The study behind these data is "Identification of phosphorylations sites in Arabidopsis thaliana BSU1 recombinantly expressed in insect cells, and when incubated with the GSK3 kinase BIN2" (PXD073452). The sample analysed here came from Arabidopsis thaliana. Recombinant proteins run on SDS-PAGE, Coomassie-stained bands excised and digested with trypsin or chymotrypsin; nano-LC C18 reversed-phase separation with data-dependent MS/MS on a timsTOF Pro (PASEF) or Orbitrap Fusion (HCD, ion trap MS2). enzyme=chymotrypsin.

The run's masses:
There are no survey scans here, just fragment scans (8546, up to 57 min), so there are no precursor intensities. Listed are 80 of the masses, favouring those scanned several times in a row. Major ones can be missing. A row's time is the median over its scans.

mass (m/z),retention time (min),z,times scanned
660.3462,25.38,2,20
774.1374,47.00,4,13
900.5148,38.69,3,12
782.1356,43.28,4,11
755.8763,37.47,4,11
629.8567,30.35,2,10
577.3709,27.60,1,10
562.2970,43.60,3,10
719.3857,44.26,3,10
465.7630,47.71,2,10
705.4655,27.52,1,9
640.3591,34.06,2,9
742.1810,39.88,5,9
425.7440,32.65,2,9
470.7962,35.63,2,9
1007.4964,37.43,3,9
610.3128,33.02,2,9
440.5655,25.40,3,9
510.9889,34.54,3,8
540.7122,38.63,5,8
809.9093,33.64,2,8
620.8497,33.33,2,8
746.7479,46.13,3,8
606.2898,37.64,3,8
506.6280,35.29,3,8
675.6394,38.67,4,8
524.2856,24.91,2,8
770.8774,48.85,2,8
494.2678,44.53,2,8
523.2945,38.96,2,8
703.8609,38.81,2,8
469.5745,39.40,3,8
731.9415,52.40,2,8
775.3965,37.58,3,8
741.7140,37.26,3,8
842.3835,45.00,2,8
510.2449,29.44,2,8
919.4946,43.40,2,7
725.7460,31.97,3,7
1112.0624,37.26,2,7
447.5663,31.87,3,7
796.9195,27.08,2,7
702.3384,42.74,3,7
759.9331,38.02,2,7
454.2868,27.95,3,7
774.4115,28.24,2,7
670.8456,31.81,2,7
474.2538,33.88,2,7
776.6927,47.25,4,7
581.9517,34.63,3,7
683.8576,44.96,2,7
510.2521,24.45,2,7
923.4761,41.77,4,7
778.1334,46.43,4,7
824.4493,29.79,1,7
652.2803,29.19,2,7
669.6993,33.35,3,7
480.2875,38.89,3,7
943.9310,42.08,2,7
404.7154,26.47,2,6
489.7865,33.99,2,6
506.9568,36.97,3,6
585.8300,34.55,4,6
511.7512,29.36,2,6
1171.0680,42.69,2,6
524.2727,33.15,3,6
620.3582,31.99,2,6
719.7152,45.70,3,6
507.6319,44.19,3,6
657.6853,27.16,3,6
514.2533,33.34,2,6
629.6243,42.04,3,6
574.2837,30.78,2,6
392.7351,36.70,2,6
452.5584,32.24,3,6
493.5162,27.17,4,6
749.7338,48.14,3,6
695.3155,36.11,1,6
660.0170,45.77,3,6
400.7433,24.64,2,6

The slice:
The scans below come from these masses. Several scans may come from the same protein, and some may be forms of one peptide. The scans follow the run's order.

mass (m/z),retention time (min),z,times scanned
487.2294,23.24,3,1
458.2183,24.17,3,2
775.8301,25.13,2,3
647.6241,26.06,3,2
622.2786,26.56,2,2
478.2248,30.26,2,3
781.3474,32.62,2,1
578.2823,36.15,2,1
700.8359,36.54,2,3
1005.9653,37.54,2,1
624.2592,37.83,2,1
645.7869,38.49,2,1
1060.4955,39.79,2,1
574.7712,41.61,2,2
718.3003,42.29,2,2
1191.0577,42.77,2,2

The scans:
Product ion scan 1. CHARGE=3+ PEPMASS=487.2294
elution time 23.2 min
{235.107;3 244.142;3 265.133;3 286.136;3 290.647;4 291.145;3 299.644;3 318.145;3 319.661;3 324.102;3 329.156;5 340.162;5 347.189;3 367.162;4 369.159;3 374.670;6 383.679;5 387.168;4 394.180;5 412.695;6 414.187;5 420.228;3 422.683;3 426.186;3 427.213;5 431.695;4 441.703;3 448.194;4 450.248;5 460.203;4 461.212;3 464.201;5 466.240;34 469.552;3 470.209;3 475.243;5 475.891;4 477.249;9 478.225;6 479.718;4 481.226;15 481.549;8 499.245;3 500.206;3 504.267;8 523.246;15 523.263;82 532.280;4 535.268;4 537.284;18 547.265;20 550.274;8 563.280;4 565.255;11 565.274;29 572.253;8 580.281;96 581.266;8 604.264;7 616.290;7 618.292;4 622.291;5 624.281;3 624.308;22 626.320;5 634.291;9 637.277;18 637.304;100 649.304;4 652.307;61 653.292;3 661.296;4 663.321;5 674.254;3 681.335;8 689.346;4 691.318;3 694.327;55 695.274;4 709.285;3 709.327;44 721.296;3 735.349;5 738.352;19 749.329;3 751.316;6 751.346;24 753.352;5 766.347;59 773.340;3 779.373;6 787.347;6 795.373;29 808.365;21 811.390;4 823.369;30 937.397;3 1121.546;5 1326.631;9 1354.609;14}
Explained peaks: [(466.240, "y4"), (523.263, "y5"), (580.281, "y6"), (290.647, "y6²⁺"), (637.304, "y7"), (694.327, "y8"), (751.346, "y9"), (808.365, "y10"), (244.142, "b2"), (565.274, "b5"), (652.307, "b6"), (709.327, "b7"), (766.347, "b8"), (383.679, "b8²⁺"), (823.369, "b9"), (1354.609, "b15"), (235.107, "y2-H2O"), (461.212, "b4-NH3"), (547.265, "b5-H2O"), (634.291, "b6-H2O"), (318.145, "b6-NH3²⁺"), (691.318, "b7-H2O"), (749.329, "b8-NH3"), (374.670, "b8-H2O²⁺"), (431.695, "b10-H2O²⁺"), (460.203, "b11-H2O²⁺"), (624.308, "a6"), (681.335, "a7"), (738.352, "a8"), (795.373, "a9"), (1326.631, "a15"), (481.226, "precursor-H2O³⁺"), (481.549, "precursor-NH3³⁺")]
Ranked matches:
1) SRFSSSGGGGGGGRFS - 0.99
Source protein: Keratin, type I cytoskeletal 9 (KRT9, P35527, Homo sapiens) (or a close relative), a common contaminant

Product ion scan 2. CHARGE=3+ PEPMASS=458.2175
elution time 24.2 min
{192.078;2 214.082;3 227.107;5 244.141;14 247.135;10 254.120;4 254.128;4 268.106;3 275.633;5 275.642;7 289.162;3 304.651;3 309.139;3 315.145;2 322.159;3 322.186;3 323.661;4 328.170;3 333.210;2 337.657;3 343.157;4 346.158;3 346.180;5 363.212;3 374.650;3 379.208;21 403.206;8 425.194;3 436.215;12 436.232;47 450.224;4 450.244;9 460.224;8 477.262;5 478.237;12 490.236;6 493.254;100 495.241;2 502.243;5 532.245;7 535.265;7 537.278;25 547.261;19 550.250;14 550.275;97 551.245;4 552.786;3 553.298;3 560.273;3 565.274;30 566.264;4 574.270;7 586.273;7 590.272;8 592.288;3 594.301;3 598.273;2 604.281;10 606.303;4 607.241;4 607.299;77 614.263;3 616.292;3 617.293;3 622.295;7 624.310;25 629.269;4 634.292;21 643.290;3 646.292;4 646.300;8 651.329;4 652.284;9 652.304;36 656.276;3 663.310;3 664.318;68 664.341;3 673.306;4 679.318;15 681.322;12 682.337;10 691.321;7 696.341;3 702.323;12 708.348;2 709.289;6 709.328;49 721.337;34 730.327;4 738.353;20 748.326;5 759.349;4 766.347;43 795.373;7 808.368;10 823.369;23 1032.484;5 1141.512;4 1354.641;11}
Compared with scan 1, the neutral mass is about 87.04 Da lighter. The peaks in common include scan 1's b2, b5, b6, b7, b8 and b9. Shifted by that mass: scan 1's y4 to 379.208 (y3 here), y5 to 436.232 (y4 here), y6 to 493.254 (y5 here), y7 to 550.275 (y6 here), y8 to 607.299 (y7 here).
Explained peaks: [(322.186, "y2"), (379.208, "y3"), (436.232, "y4"), (493.254, "y5"), (550.275, "y6"), (275.642, "y6²⁺"), (607.299, "y7"), (664.318, "y8"), (721.337, "y9"), (808.368, "y10"), (244.141, "b2"), (478.237, "b4"), (565.274, "b5"), (652.304, "b6"), (709.328, "b7"), (766.347, "b8"), (823.369, "b9"), (604.281, "b14²⁺"), (590.272, "y7-NH3"), (460.224, "b4-H2O"), (547.261, "b5-H2O"), (634.292, "b6-H2O"), (691.321, "b7-H2O"), (346.158, "b7-H2O²⁺"), (748.326, "b8-H2O"), (363.212, "a3"), (450.244, "a4"), (537.278, "a5"), (624.310, "a6"), (738.353, "a8"), (795.373, "a9"), (328.170, "internal GGGR")]
Ranked matches:
1) SRFSSSGGGGGGGRF - 0.99
Source protein: Keratin, type I cytoskeletal 9 (KRT9, P35527, Homo sapiens) (or a close relative), a common contaminant

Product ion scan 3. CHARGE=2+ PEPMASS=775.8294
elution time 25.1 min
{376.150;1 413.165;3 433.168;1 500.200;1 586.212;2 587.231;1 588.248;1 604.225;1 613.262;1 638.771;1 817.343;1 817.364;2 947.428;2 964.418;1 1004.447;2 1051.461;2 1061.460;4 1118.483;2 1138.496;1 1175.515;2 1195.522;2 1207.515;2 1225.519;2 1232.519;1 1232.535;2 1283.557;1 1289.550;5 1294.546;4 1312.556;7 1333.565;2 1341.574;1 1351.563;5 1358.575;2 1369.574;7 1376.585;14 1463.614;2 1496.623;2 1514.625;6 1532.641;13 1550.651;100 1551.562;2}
Explained peaks: [(413.165, "y4"), (500.200, "y5"), (587.231, "y6"), (947.428, "y9"), (1004.447, "y10"), (1061.460, "y11"), (1118.483, "y12"), (1175.515, "y13"), (588.248, "y13²⁺"), (1232.535, "y14"), (1289.550, "y15"), (1376.585, "y16"), (1463.614, "y17"), (376.150, "b5"), (433.168, "b6"), (604.225, "b9"), (817.364, "b11"), (964.418, "b12"), (1051.461, "b13"), (1138.496, "b14"), (1225.519, "b15"), (613.262, "b15²⁺"), (1312.556, "b16"), (1369.574, "b17"), (1358.575, "y16-H2O"), (586.212, "b9-H2O"), (1207.515, "b15-H2O"), (1294.546, "b16-H2O"), (1351.563, "b17-H2O"), (1341.574, "a17"), (1550.651, "precursor")]
Ranked matches:
1) SSSGGGGGGGRFSSSSGY - 0.99
Source protein: Keratin, type I cytoskeletal 9 (KRT9, P35527, Homo sapiens) (or a close relative), a common contaminant

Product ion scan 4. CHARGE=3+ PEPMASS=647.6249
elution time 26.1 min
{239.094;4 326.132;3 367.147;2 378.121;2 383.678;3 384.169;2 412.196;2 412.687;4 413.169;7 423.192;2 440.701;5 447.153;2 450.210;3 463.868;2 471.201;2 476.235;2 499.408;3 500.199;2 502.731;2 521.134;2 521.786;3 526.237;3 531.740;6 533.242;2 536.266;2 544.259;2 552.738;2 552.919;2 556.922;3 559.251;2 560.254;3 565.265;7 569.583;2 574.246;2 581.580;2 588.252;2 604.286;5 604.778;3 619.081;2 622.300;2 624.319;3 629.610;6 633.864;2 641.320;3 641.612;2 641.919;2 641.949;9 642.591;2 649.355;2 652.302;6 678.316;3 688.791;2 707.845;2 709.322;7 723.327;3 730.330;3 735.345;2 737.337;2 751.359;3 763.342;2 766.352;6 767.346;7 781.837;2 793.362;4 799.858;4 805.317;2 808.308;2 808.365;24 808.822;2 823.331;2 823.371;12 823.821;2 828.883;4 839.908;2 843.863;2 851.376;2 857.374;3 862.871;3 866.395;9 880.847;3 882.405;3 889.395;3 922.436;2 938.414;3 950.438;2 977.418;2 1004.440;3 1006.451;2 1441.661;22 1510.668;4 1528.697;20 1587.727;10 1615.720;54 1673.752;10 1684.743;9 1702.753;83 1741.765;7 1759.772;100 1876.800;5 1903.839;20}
Compared with scan 3, this peptide measures about 390.21 Da heavier. The peaks in common include scan 3's y4, y5, y10 and y13²⁺. Moved by the same mass: that scan's b5 to 766.352 (b8 here), b6 to 823.371 (b9 here), b13 to 1441.661 (b16 here), b14 to 1528.697 (b17 here), b15 to 1615.720 (b18 here).
Explained peaks: [(326.132, "y3"), (413.169, "y4"), (500.199, "y5"), (1004.440, "y10"), (502.731, "y10²⁺"), (588.252, "y13²⁺"), (688.791, "y16²⁺"), (565.265, "b5"), (652.302, "b6"), (709.322, "b7"), (766.352, "b8"), (383.678, "b8²⁺"), (823.371, "b9"), (412.196, "b9²⁺"), (440.701, "b10²⁺"), (526.237, "b13²⁺"), (604.286, "b14²⁺"), (1441.661, "b16"), (1528.697, "b17"), (1615.720, "b18"), (808.365, "b18²⁺"), (1702.753, "b19"), (1759.772, "b20"), (977.418, "b12-NH3"), (1510.668, "b17-H2O"), (799.858, "b18-NH3²⁺"), (1684.743, "b19-H2O"), (1741.765, "b20-H2O"), (1587.727, "a18"), (641.612, "precursor-H2O³⁺"), (641.949, "precursor-NH3³⁺")]
Ranked matches:
1) SRFSSSGGGGGGGRFSSSSGY - 0.99
Source protein: Keratin, type I cytoskeletal 9 (KRT9, P35527, Homo sapiens) (or a close relative), a common contaminant

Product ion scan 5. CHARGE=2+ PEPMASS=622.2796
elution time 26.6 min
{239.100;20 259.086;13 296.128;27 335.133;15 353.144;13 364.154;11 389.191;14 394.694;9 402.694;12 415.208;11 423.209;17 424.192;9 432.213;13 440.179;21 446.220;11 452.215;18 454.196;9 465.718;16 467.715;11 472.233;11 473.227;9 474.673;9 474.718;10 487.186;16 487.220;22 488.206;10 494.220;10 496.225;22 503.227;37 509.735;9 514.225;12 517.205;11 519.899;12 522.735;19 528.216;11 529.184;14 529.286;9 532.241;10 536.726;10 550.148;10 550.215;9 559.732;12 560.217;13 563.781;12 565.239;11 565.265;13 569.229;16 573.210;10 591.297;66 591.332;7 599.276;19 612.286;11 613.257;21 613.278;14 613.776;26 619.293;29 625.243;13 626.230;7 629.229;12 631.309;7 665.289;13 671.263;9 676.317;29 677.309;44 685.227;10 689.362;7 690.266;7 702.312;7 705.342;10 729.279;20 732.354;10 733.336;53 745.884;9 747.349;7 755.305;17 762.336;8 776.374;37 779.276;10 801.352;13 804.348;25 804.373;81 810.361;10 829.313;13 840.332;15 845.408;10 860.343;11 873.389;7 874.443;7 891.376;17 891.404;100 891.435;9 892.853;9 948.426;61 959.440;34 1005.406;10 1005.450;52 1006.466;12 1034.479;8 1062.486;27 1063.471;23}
Explained peaks: [(239.100, "y2"), (296.128, "y3"), (353.144, "y4"), (440.179, "y5"), (565.265, "y13²⁺"), (415.208, "b5"), (472.233, "b6"), (619.293, "b7"), (676.317, "b8"), (733.336, "b9"), (804.373, "b10"), (402.694, "b10²⁺"), (891.404, "b11"), (948.426, "b12"), (474.718, "b12²⁺"), (1005.450, "b13"), (503.227, "b13²⁺"), (1062.486, "b14"), (335.133, "y4-H2O"), (550.215, "y7-H2O"), (873.389, "b11-H2O"), (465.718, "b12-H2O²⁺"), (494.220, "b13-H2O²⁺"), (522.735, "b14-H2O²⁺"), (591.297, "a7"), (705.342, "a9"), (776.374, "a10"), (1034.479, "a14"), (613.278, "precursor-H2O²⁺")]
Ranked matches:
1) GGGSRGFGGASGGGY - 0.99
Source protein: Keratin, type I cytoskeletal 9 (KRT9, P35527, Homo sapiens) (or a close relative), a common contaminant

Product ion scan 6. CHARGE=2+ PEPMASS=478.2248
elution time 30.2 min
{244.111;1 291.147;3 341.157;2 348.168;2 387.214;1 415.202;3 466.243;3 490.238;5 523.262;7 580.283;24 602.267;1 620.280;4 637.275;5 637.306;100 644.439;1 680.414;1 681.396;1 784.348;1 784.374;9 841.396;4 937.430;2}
Explained peaks: [(466.243, "y4"), (523.262, "y5"), (580.283, "y6"), (637.306, "y7"), (784.374, "y8"), (841.396, "y9"), (620.280, "y7-NH3")]
Ranked matches:
1) GGGFGGGSRGF - 0.99
Source protein: Keratin, type I cytoskeletal 9 (KRT9, P35527, Homo sapiens) (or a close relative), a common contaminant

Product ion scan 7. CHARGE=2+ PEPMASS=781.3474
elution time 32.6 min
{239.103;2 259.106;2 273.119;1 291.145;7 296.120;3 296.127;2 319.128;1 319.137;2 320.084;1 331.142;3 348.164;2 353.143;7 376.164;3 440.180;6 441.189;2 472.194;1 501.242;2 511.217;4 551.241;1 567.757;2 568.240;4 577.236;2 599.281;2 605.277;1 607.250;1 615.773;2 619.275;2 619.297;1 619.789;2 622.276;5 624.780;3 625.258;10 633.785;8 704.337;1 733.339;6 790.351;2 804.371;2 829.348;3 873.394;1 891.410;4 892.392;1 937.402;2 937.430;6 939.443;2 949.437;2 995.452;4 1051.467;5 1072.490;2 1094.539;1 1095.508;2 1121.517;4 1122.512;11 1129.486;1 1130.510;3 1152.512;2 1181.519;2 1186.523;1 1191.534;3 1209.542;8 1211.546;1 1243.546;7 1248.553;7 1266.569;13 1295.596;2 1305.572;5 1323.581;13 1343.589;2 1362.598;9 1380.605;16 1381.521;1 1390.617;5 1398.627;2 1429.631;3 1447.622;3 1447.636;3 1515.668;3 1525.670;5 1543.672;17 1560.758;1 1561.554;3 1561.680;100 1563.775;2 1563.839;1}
Compared with scan 5, the neutral mass is about 318.14 Da heavier. The peaks in common include scan 5's y2, y3, y4 and y5. Shifted by that mass: scan 5's b5 to 733.339 (b9 here), b6 to 790.351 (b10 here), b7 to 937.430 (b11 here), b9 to 1051.467 (b13 here), b10 to 1122.512 (b14 here).
Explained peaks: [(239.103, "y2"), (296.127, "y3"), (353.143, "y4"), (440.180, "y5"), (511.217, "y6"), (568.240, "y7"), (625.258, "y8"), (829.348, "y10"), (1072.490, "y12"), (1129.486, "y13"), (1186.523, "y14"), (1243.546, "y15"), (622.276, "y15²⁺"), (1390.617, "y16"), (1447.636, "y17"), (319.137, "b4"), (376.164, "b5"), (577.236, "b8"), (733.339, "b9"), (790.351, "b10"), (937.430, "b11"), (1051.467, "b13"), (1122.512, "b14"), (1209.542, "b15"), (605.277, "b15²⁺"), (1266.569, "b16"), (633.785, "b16²⁺"), (1323.581, "b17"), (1380.605, "b18"), (607.250, "y8-H2O"), (1429.631, "y17-H2O"), (472.194, "b7-H2O"), (1191.534, "b15-H2O"), (1248.553, "b16-H2O"), (624.780, "b16-H2O²⁺"), (1305.572, "b17-H2O"), (1362.598, "b18-H2O"), (291.145, "a4"), (348.164, "a5"), (1295.596, "a17"), (1561.680, "precursor"), (259.106, "internal GGGS"), (273.119, "internal GGAS")]
Ranked matches:
1) GGGFGGGSRGFGGASGGGY - 0.99
Source protein: Keratin, type I cytoskeletal 9 (KRT9, P35527, Homo sapiens) (or a close relative), a common contaminant

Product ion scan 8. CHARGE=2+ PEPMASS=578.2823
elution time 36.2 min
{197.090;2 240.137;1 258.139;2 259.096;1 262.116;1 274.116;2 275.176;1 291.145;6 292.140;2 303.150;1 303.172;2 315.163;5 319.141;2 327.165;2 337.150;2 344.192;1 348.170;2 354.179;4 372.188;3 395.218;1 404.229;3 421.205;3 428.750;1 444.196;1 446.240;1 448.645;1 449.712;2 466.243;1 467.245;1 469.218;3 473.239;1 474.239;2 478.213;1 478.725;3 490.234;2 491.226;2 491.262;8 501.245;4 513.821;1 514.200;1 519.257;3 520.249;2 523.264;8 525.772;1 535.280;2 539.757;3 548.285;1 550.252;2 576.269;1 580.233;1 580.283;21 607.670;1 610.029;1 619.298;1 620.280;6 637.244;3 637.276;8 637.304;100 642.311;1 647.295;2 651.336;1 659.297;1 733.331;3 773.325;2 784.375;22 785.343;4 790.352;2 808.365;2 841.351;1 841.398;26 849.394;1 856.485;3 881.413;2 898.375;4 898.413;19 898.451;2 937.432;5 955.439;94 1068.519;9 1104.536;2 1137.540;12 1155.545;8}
Relative to scan 6, the neutral mass is about 200.11 Da heavier. Recurring here: that scan's y4, y5, y6, y7, y8 and y9.
Explained peaks: [(466.243, "y4"), (523.264, "y5"), (580.283, "y6"), (637.304, "y7"), (784.375, "y8"), (841.398, "y9"), (421.205, "y9²⁺"), (898.413, "y10"), (449.712, "y10²⁺"), (955.439, "y11"), (478.213, "y11²⁺"), (1068.519, "y12"), (315.163, "b4"), (372.188, "b5"), (519.257, "b6"), (576.269, "b7"), (619.298, "y7-H2O"), (620.280, "y7-NH3"), (937.432, "y11-H2O"), (469.218, "y11-H2O²⁺"), (240.137, "b3-H2O"), (354.179, "b5-H2O"), (501.245, "b6-H2O"), (344.192, "a5"), (491.262, "a6"), (548.285, "a7"), (319.141, "internal GGGF")]
Ranked matches:
1) SLGGGFGGGSRGF - 0.99
Source protein: Keratin, type I cytoskeletal 9 (KRT9, P35527, Homo sapiens) (or a close relative), a common contaminant

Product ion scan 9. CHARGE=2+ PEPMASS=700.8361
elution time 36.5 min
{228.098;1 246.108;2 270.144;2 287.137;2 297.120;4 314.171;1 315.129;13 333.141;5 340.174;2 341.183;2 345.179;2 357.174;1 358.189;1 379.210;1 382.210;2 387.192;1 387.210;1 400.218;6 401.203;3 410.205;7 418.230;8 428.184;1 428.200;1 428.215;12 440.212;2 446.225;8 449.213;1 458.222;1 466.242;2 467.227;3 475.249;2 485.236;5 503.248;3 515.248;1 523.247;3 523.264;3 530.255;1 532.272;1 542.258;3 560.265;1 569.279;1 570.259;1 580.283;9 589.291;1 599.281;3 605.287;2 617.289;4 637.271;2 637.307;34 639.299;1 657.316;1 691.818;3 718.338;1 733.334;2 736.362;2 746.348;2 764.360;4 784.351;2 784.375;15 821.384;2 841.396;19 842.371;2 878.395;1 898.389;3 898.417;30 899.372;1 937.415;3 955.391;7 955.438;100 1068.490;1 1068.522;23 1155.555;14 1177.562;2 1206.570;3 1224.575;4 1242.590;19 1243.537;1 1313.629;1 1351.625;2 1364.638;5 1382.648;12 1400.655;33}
Relative to scan 8, the neutral mass is about 245.11 Da heavier. The peaks in common include that scan's y5, y6, y7, y8, y9, y10, y11 and y12. Moved by the same mass: scan 8's b4 to 560.265 (b7 here), b5 to 617.289 (b8 here), b6 to 764.360 (b9 here), b7 to 821.384 (b10 here).
Explained peaks: [(379.210, "y3"), (466.242, "y4"), (523.264, "y5"), (580.283, "y6"), (637.307, "y7"), (784.375, "y8"), (841.396, "y9"), (898.417, "y10"), (955.438, "y11"), (1068.522, "y12"), (1155.555, "y13"), (1242.590, "y14"), (1313.629, "y15"), (657.316, "y15²⁺"), (246.108, "b3"), (333.141, "b4"), (446.225, "b5"), (503.248, "b6"), (560.265, "b7"), (617.289, "b8"), (764.360, "b9"), (821.384, "b10"), (878.395, "b11"), (449.213, "y4-NH3"), (569.279, "y13-H2O²⁺"), (1224.575, "y14-H2O"), (228.098, "b3-H2O"), (315.129, "b4-H2O"), (428.215, "b5-H2O"), (485.236, "b6-H2O"), (542.258, "b7-H2O"), (599.281, "b8-H2O"), (746.348, "b9-H2O"), (418.230, "a5"), (475.249, "a6"), (532.272, "a7"), (589.291, "a8"), (736.362, "a9"), (1400.655, "precursor"), (345.179, "internal SSLG")]
Ranked matches:
1) SASSLGGGFGGGSRGF - 0.99
Source protein: Keratin, type I cytoskeletal 9 (KRT9, P35527, Homo sapiens) (or a close relative), a common contaminant

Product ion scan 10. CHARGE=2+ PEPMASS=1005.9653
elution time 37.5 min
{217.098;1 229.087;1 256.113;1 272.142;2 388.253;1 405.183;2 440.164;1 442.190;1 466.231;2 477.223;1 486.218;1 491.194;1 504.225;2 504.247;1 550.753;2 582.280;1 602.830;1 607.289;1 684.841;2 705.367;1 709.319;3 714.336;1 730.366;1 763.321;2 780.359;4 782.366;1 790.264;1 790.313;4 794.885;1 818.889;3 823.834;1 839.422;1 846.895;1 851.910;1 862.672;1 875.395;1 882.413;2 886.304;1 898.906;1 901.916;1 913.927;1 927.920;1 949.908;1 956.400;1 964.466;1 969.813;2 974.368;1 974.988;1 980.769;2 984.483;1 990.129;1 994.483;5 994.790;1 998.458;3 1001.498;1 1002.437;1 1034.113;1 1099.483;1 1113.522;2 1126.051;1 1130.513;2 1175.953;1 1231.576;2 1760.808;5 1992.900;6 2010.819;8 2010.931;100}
Explained peaks: [(466.231, "y4"), (709.319, "y6"), (780.359, "y7"), (994.483, "y9"), (846.895, "y19²⁺"), (875.395, "y20²⁺"), (504.225, "b7"), (790.313, "b11"), (1130.513, "b15"), (1231.576, "b16"), (1760.808, "b21"), (763.321, "y7-NH3"), (486.218, "b7-H2O")]
Ranked matches:
1) GGFGGGAGGGDGGILTANEKSTM - 0.90
Source protein: Keratin, type I cytoskeletal 9 (KRT9, P35527, Homo sapiens) (or a close relative), a common contaminant

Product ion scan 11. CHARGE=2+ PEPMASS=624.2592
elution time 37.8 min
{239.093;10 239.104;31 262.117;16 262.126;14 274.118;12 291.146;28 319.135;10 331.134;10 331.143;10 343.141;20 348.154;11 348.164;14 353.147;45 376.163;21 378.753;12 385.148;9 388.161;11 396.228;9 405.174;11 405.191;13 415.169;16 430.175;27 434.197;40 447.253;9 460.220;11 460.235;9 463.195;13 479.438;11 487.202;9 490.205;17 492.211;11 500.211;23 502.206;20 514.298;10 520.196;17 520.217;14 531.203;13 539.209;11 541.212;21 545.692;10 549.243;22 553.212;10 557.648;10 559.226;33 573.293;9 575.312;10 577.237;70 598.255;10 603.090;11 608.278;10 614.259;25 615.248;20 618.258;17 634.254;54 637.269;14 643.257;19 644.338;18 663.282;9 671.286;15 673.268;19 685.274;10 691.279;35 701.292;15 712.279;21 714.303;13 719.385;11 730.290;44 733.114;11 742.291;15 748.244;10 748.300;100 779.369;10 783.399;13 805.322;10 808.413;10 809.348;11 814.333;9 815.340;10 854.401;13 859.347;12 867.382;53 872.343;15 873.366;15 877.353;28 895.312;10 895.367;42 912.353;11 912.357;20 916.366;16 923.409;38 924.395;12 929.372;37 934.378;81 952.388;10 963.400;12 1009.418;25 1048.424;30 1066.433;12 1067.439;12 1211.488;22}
Explained peaks: [(239.104, "y2"), (353.147, "y4"), (500.211, "y5"), (614.259, "y7"), (671.286, "y8"), (815.340, "y10"), (872.343, "y11"), (929.372, "y12"), (319.135, "b4"), (376.163, "b5"), (490.205, "b7"), (577.237, "b8"), (634.254, "b9"), (691.279, "b10"), (748.300, "b11"), (895.367, "b12"), (952.388, "b13"), (1009.418, "b14"), (1066.433, "b15"), (415.169, "b6-H2O"), (559.226, "b8-H2O"), (673.268, "b10-H2O"), (730.290, "b11-H2O"), (877.353, "b12-H2O"), (934.378, "b13-H2O"), (1048.424, "b15-H2O"), (291.146, "a4"), (348.164, "a5"), (549.243, "a8"), (663.282, "a10"), (924.395, "a13"), (615.248, "precursor-H2O²⁺"), (262.117, "internal GGF"), (1067.439, "b15 isotope")]
Ranked matches:
1) GGGFGGGSGGGFGGGY - 0.99
Source protein: Keratin, type I cytoskeletal 9 (KRT9, P35527, Homo sapiens) (or a close relative), a common contaminant

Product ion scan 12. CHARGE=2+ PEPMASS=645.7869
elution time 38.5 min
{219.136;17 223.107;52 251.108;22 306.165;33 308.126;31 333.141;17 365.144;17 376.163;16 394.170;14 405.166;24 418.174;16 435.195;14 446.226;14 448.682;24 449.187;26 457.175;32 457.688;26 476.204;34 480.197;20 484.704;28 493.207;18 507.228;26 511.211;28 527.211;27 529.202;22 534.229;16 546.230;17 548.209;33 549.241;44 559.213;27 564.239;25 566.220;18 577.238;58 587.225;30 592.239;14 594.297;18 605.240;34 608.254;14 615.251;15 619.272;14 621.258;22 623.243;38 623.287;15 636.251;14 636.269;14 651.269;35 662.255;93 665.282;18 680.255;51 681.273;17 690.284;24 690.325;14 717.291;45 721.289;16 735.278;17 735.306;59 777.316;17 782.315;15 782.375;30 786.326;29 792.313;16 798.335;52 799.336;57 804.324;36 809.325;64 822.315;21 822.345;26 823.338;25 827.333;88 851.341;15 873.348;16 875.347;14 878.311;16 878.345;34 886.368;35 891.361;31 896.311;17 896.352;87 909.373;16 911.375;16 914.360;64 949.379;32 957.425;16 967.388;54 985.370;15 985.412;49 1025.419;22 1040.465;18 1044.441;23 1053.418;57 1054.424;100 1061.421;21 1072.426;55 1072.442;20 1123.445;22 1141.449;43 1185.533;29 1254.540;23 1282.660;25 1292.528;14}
Explained peaks: [(219.136, "y2"), (306.165, "y3"), (782.375, "y9"), (1040.465, "y13"), (308.126, "b3"), (365.144, "b4"), (566.220, "b7"), (623.243, "b8"), (680.255, "b9"), (827.333, "b10"), (914.360, "b11"), (985.412, "b12"), (1072.426, "b13"), (446.226, "y5-H2O"), (1185.533, "y14-H2O"), (548.209, "b7-H2O"), (605.240, "b8-H2O"), (662.255, "b9-H2O"), (809.325, "b10-H2O"), (896.352, "b11-H2O"), (967.388, "b12-H2O"), (1054.424, "b13-H2O"), (1141.449, "b14-H2O"), (223.107, "a2"), (799.336, "a10"), (886.368, "a11"), (1044.441, "a13"), (333.141, "internal SASS")]
Ranked matches:
1) SYGGGSGGGFSASSL - 0.99
Source protein: Keratin, type I cytoskeletal 9 (KRT9, P35527, Homo sapiens) (or a close relative), a common contaminant

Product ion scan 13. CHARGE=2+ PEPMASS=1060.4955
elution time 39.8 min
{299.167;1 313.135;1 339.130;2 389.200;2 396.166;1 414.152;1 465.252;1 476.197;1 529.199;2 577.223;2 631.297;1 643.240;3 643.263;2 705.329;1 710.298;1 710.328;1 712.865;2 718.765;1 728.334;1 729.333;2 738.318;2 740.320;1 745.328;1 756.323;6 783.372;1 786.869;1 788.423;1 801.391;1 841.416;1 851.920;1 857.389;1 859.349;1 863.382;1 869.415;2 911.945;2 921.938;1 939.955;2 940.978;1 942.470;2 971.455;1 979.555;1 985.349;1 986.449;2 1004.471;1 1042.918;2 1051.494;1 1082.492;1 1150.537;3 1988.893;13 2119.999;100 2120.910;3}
Explained peaks: [(389.200, "y3"), (1150.537, "y10"), (529.199, "b8"), (643.240, "b10"), (756.323, "b11"), (869.415, "b12"), (1988.893, "b22"), (396.166, "b7-H2O"), (738.318, "b11-H2O"), (857.389, "b20-H2O²⁺"), (728.334, "a11"), (841.416, "a12"), (1051.494, "precursor-H2O²⁺"), (2119.999, "precursor")]
Ranked matches:
1) GGGAGGGDGGILTANEKSTMQEL - 0.90
Source protein: Keratin, type I cytoskeletal 9 (KRT9, P35527, Homo sapiens) (or a close relative), a common contaminant

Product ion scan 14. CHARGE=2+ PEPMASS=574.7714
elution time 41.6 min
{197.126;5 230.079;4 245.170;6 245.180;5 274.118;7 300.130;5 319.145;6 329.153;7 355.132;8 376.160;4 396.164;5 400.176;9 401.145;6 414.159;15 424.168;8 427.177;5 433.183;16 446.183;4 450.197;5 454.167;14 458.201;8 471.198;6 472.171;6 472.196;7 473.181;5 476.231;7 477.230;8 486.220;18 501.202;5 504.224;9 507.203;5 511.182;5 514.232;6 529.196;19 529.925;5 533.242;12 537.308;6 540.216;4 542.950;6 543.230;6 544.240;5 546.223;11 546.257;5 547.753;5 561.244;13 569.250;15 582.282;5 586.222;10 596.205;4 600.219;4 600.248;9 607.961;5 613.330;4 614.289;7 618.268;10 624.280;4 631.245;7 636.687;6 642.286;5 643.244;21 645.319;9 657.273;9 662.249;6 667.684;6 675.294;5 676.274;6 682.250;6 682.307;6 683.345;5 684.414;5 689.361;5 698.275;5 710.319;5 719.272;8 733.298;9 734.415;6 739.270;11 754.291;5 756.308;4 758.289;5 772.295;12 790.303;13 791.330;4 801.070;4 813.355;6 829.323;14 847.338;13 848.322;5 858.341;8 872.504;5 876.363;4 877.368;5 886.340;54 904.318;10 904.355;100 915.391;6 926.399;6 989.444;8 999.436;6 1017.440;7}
Explained peaks: [(645.319, "y8"), (319.145, "b4"), (376.160, "b5"), (433.183, "b6"), (504.224, "b7"), (561.244, "b8"), (618.268, "b9"), (675.294, "b10"), (790.303, "b11"), (847.338, "b12"), (904.355, "b13"), (1017.440, "b14"), (543.230, "b8-H2O"), (600.248, "b9-H2O"), (657.273, "b10-H2O"), (772.295, "b11-H2O"), (829.323, "b12-H2O"), (886.340, "b13-H2O"), (999.436, "b14-H2O"), (876.363, "a13"), (989.444, "a14"), (230.079, "internal GGD"), (877.368, "a13 isotope")]
Ranked matches:
1) GGFGGGAGGGDGGIL - 0.99
Source protein: Keratin, type I cytoskeletal 9 (KRT9, P35527, Homo sapiens) (or a close relative), a common contaminant

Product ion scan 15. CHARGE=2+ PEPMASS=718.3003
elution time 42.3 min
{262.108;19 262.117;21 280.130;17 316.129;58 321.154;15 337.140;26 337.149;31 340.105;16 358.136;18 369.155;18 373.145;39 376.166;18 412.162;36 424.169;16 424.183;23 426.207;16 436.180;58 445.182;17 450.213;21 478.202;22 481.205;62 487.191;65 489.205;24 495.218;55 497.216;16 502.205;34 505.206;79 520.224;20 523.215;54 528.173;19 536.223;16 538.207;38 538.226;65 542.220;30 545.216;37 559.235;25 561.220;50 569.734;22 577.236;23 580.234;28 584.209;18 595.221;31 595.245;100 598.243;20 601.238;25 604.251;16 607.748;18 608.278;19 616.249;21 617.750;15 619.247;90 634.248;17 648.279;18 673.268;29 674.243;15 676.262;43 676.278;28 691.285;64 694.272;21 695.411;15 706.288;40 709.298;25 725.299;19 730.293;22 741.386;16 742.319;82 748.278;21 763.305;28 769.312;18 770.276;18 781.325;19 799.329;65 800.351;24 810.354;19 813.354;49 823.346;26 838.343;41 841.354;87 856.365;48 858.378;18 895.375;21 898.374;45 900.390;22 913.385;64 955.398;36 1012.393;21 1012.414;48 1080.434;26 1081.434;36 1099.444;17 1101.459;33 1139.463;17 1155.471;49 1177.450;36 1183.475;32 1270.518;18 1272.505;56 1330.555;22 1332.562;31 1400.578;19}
Explained peaks: [(280.130, "y3"), (337.149, "y4"), (424.183, "y5"), (481.205, "y6"), (538.226, "y7"), (595.245, "y8"), (742.319, "y9"), (799.329, "y10"), (856.365, "y11"), (913.385, "y12"), (262.108, "b3"), (523.215, "b6"), (580.234, "b7"), (694.272, "b9"), (841.354, "b10"), (898.374, "b11"), (955.398, "b12"), (1012.414, "b13"), (1099.444, "b14"), (1270.518, "b17"), (262.117, "y3-H2O"), (520.224, "y7-H2O"), (577.236, "y8-H2O"), (781.325, "y10-H2O"), (838.343, "y11-H2O"), (895.375, "y12-H2O"), (1330.555, "y17-H2O"), (358.136, "b5-H2O"), (505.206, "b6-H2O"), (619.247, "b8-H2O"), (676.262, "b9-H2O"), (823.346, "b10-H2O"), (1081.434, "b14-H2O"), (495.218, "a6"), (813.354, "a10"), (709.298, "precursor-H2O²⁺")]
Ranked matches:
1) SSSGGFGGGFGGGSGGGF - 0.99
Source protein: Keratin, type I cytoskeletal 9 (KRT9, P35527, Homo sapiens) (or a close relative), a common contaminant

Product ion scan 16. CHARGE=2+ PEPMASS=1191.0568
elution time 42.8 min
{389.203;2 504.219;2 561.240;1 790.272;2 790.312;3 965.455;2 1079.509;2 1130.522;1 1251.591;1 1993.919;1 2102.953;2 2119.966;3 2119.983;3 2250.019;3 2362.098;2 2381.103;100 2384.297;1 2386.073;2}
Relative to scan 13, this peptide measures about 261.12 Da heavier. Recurring here: scan 13's y3. Shifted by that mass: that scan's b8 to 790.312 (b11 here), b12 to 1130.522 (b15 here), b22 to 2250.019 (b25 here).
Explained peaks: [(389.203, "y3"), (965.455, "y8"), (1079.509, "y9"), (1251.591, "y11"), (2119.983, "y23"), (504.219, "b7"), (561.240, "b8"), (790.312, "b11"), (1130.522, "b15"), (2250.019, "b25"), (2102.953, "b24-H2O"), (2381.103, "precursor")]
Ranked matches:
1) GGFGGGAGGGDGGILTANEKSTMQEL - 0.90
Source protein: Keratin, type I cytoskeletal 9 (KRT9, P35527, Homo sapiens) (or a close relative), a common contaminant

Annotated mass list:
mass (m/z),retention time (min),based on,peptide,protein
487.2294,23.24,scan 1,SRFSSSGGGGGGGRFS,"KRT9 of Homo sapiens (or a close relative), a contaminant"
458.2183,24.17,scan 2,SRFSSSGGGGGGGRF,"KRT9 of Homo sapiens (or a close relative), a contaminant"
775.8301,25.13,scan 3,SSSGGGGGGGRFSSSSGY,"KRT9 of Homo sapiens (or a close relative), a contaminant"
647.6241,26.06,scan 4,SRFSSSGGGGGGGRFSSSSGY,"KRT9 of Homo sapiens (or a close relative), a contaminant"
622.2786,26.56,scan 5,GGGSRGFGGASGGGY,"KRT9 of Homo sapiens (or a close relative), a contaminant"
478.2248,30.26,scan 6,GGGFGGGSRGF,"KRT9 of Homo sapiens (or a close relative), a contaminant"
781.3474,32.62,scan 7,GGGFGGGSRGFGGASGGGY,"KRT9 of Homo sapiens (or a close relative), a contaminant"
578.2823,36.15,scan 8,SLGGGFGGGSRGF,"KRT9 of Homo sapiens (or a close relative), a contaminant"
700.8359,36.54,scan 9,SASSLGGGFGGGSRGF,"KRT9 of Homo sapiens (or a close relative), a contaminant"
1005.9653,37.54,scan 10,GGFGGGAGGGDGGILTANEKSTM,"KRT9 of Homo sapiens (or a close relative), a contaminant"
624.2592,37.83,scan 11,GGGFGGGSGGGFGGGY,"KRT9 of Homo sapiens (or a close relative), a contaminant"
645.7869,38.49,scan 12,SYGGGSGGGFSASSL,"KRT9 of Homo sapiens (or a close relative), a contaminant"
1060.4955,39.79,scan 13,GGGAGGGDGGILTANEKSTMQEL,"KRT9 of Homo sapiens (or a close relative), a contaminant"
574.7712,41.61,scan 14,GGFGGGAGGGDGGIL,"KRT9 of Homo sapiens (or a close relative), a contaminant"
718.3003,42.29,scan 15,SSSGGFGGGFGGGSGGGF,"KRT9 of Homo sapiens (or a close relative), a contaminant"
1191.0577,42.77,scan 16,GGFGGGAGGGDGGILTANEKSTMQEL,"KRT9 of Homo sapiens (or a close relative), a contaminant"

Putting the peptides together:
- Scans 1, 2, 3, 4, 5, 6, 7, 8, 9, 10, 11, 12, 13, 14, 15 and 16: 16 peptides of Keratin, type I cytoskeletal 9 (KRT9, P35527, Homo sapiens), a common contaminant. These scans cover residues 33-53, 72-127 and 135-160 of its 623 residues.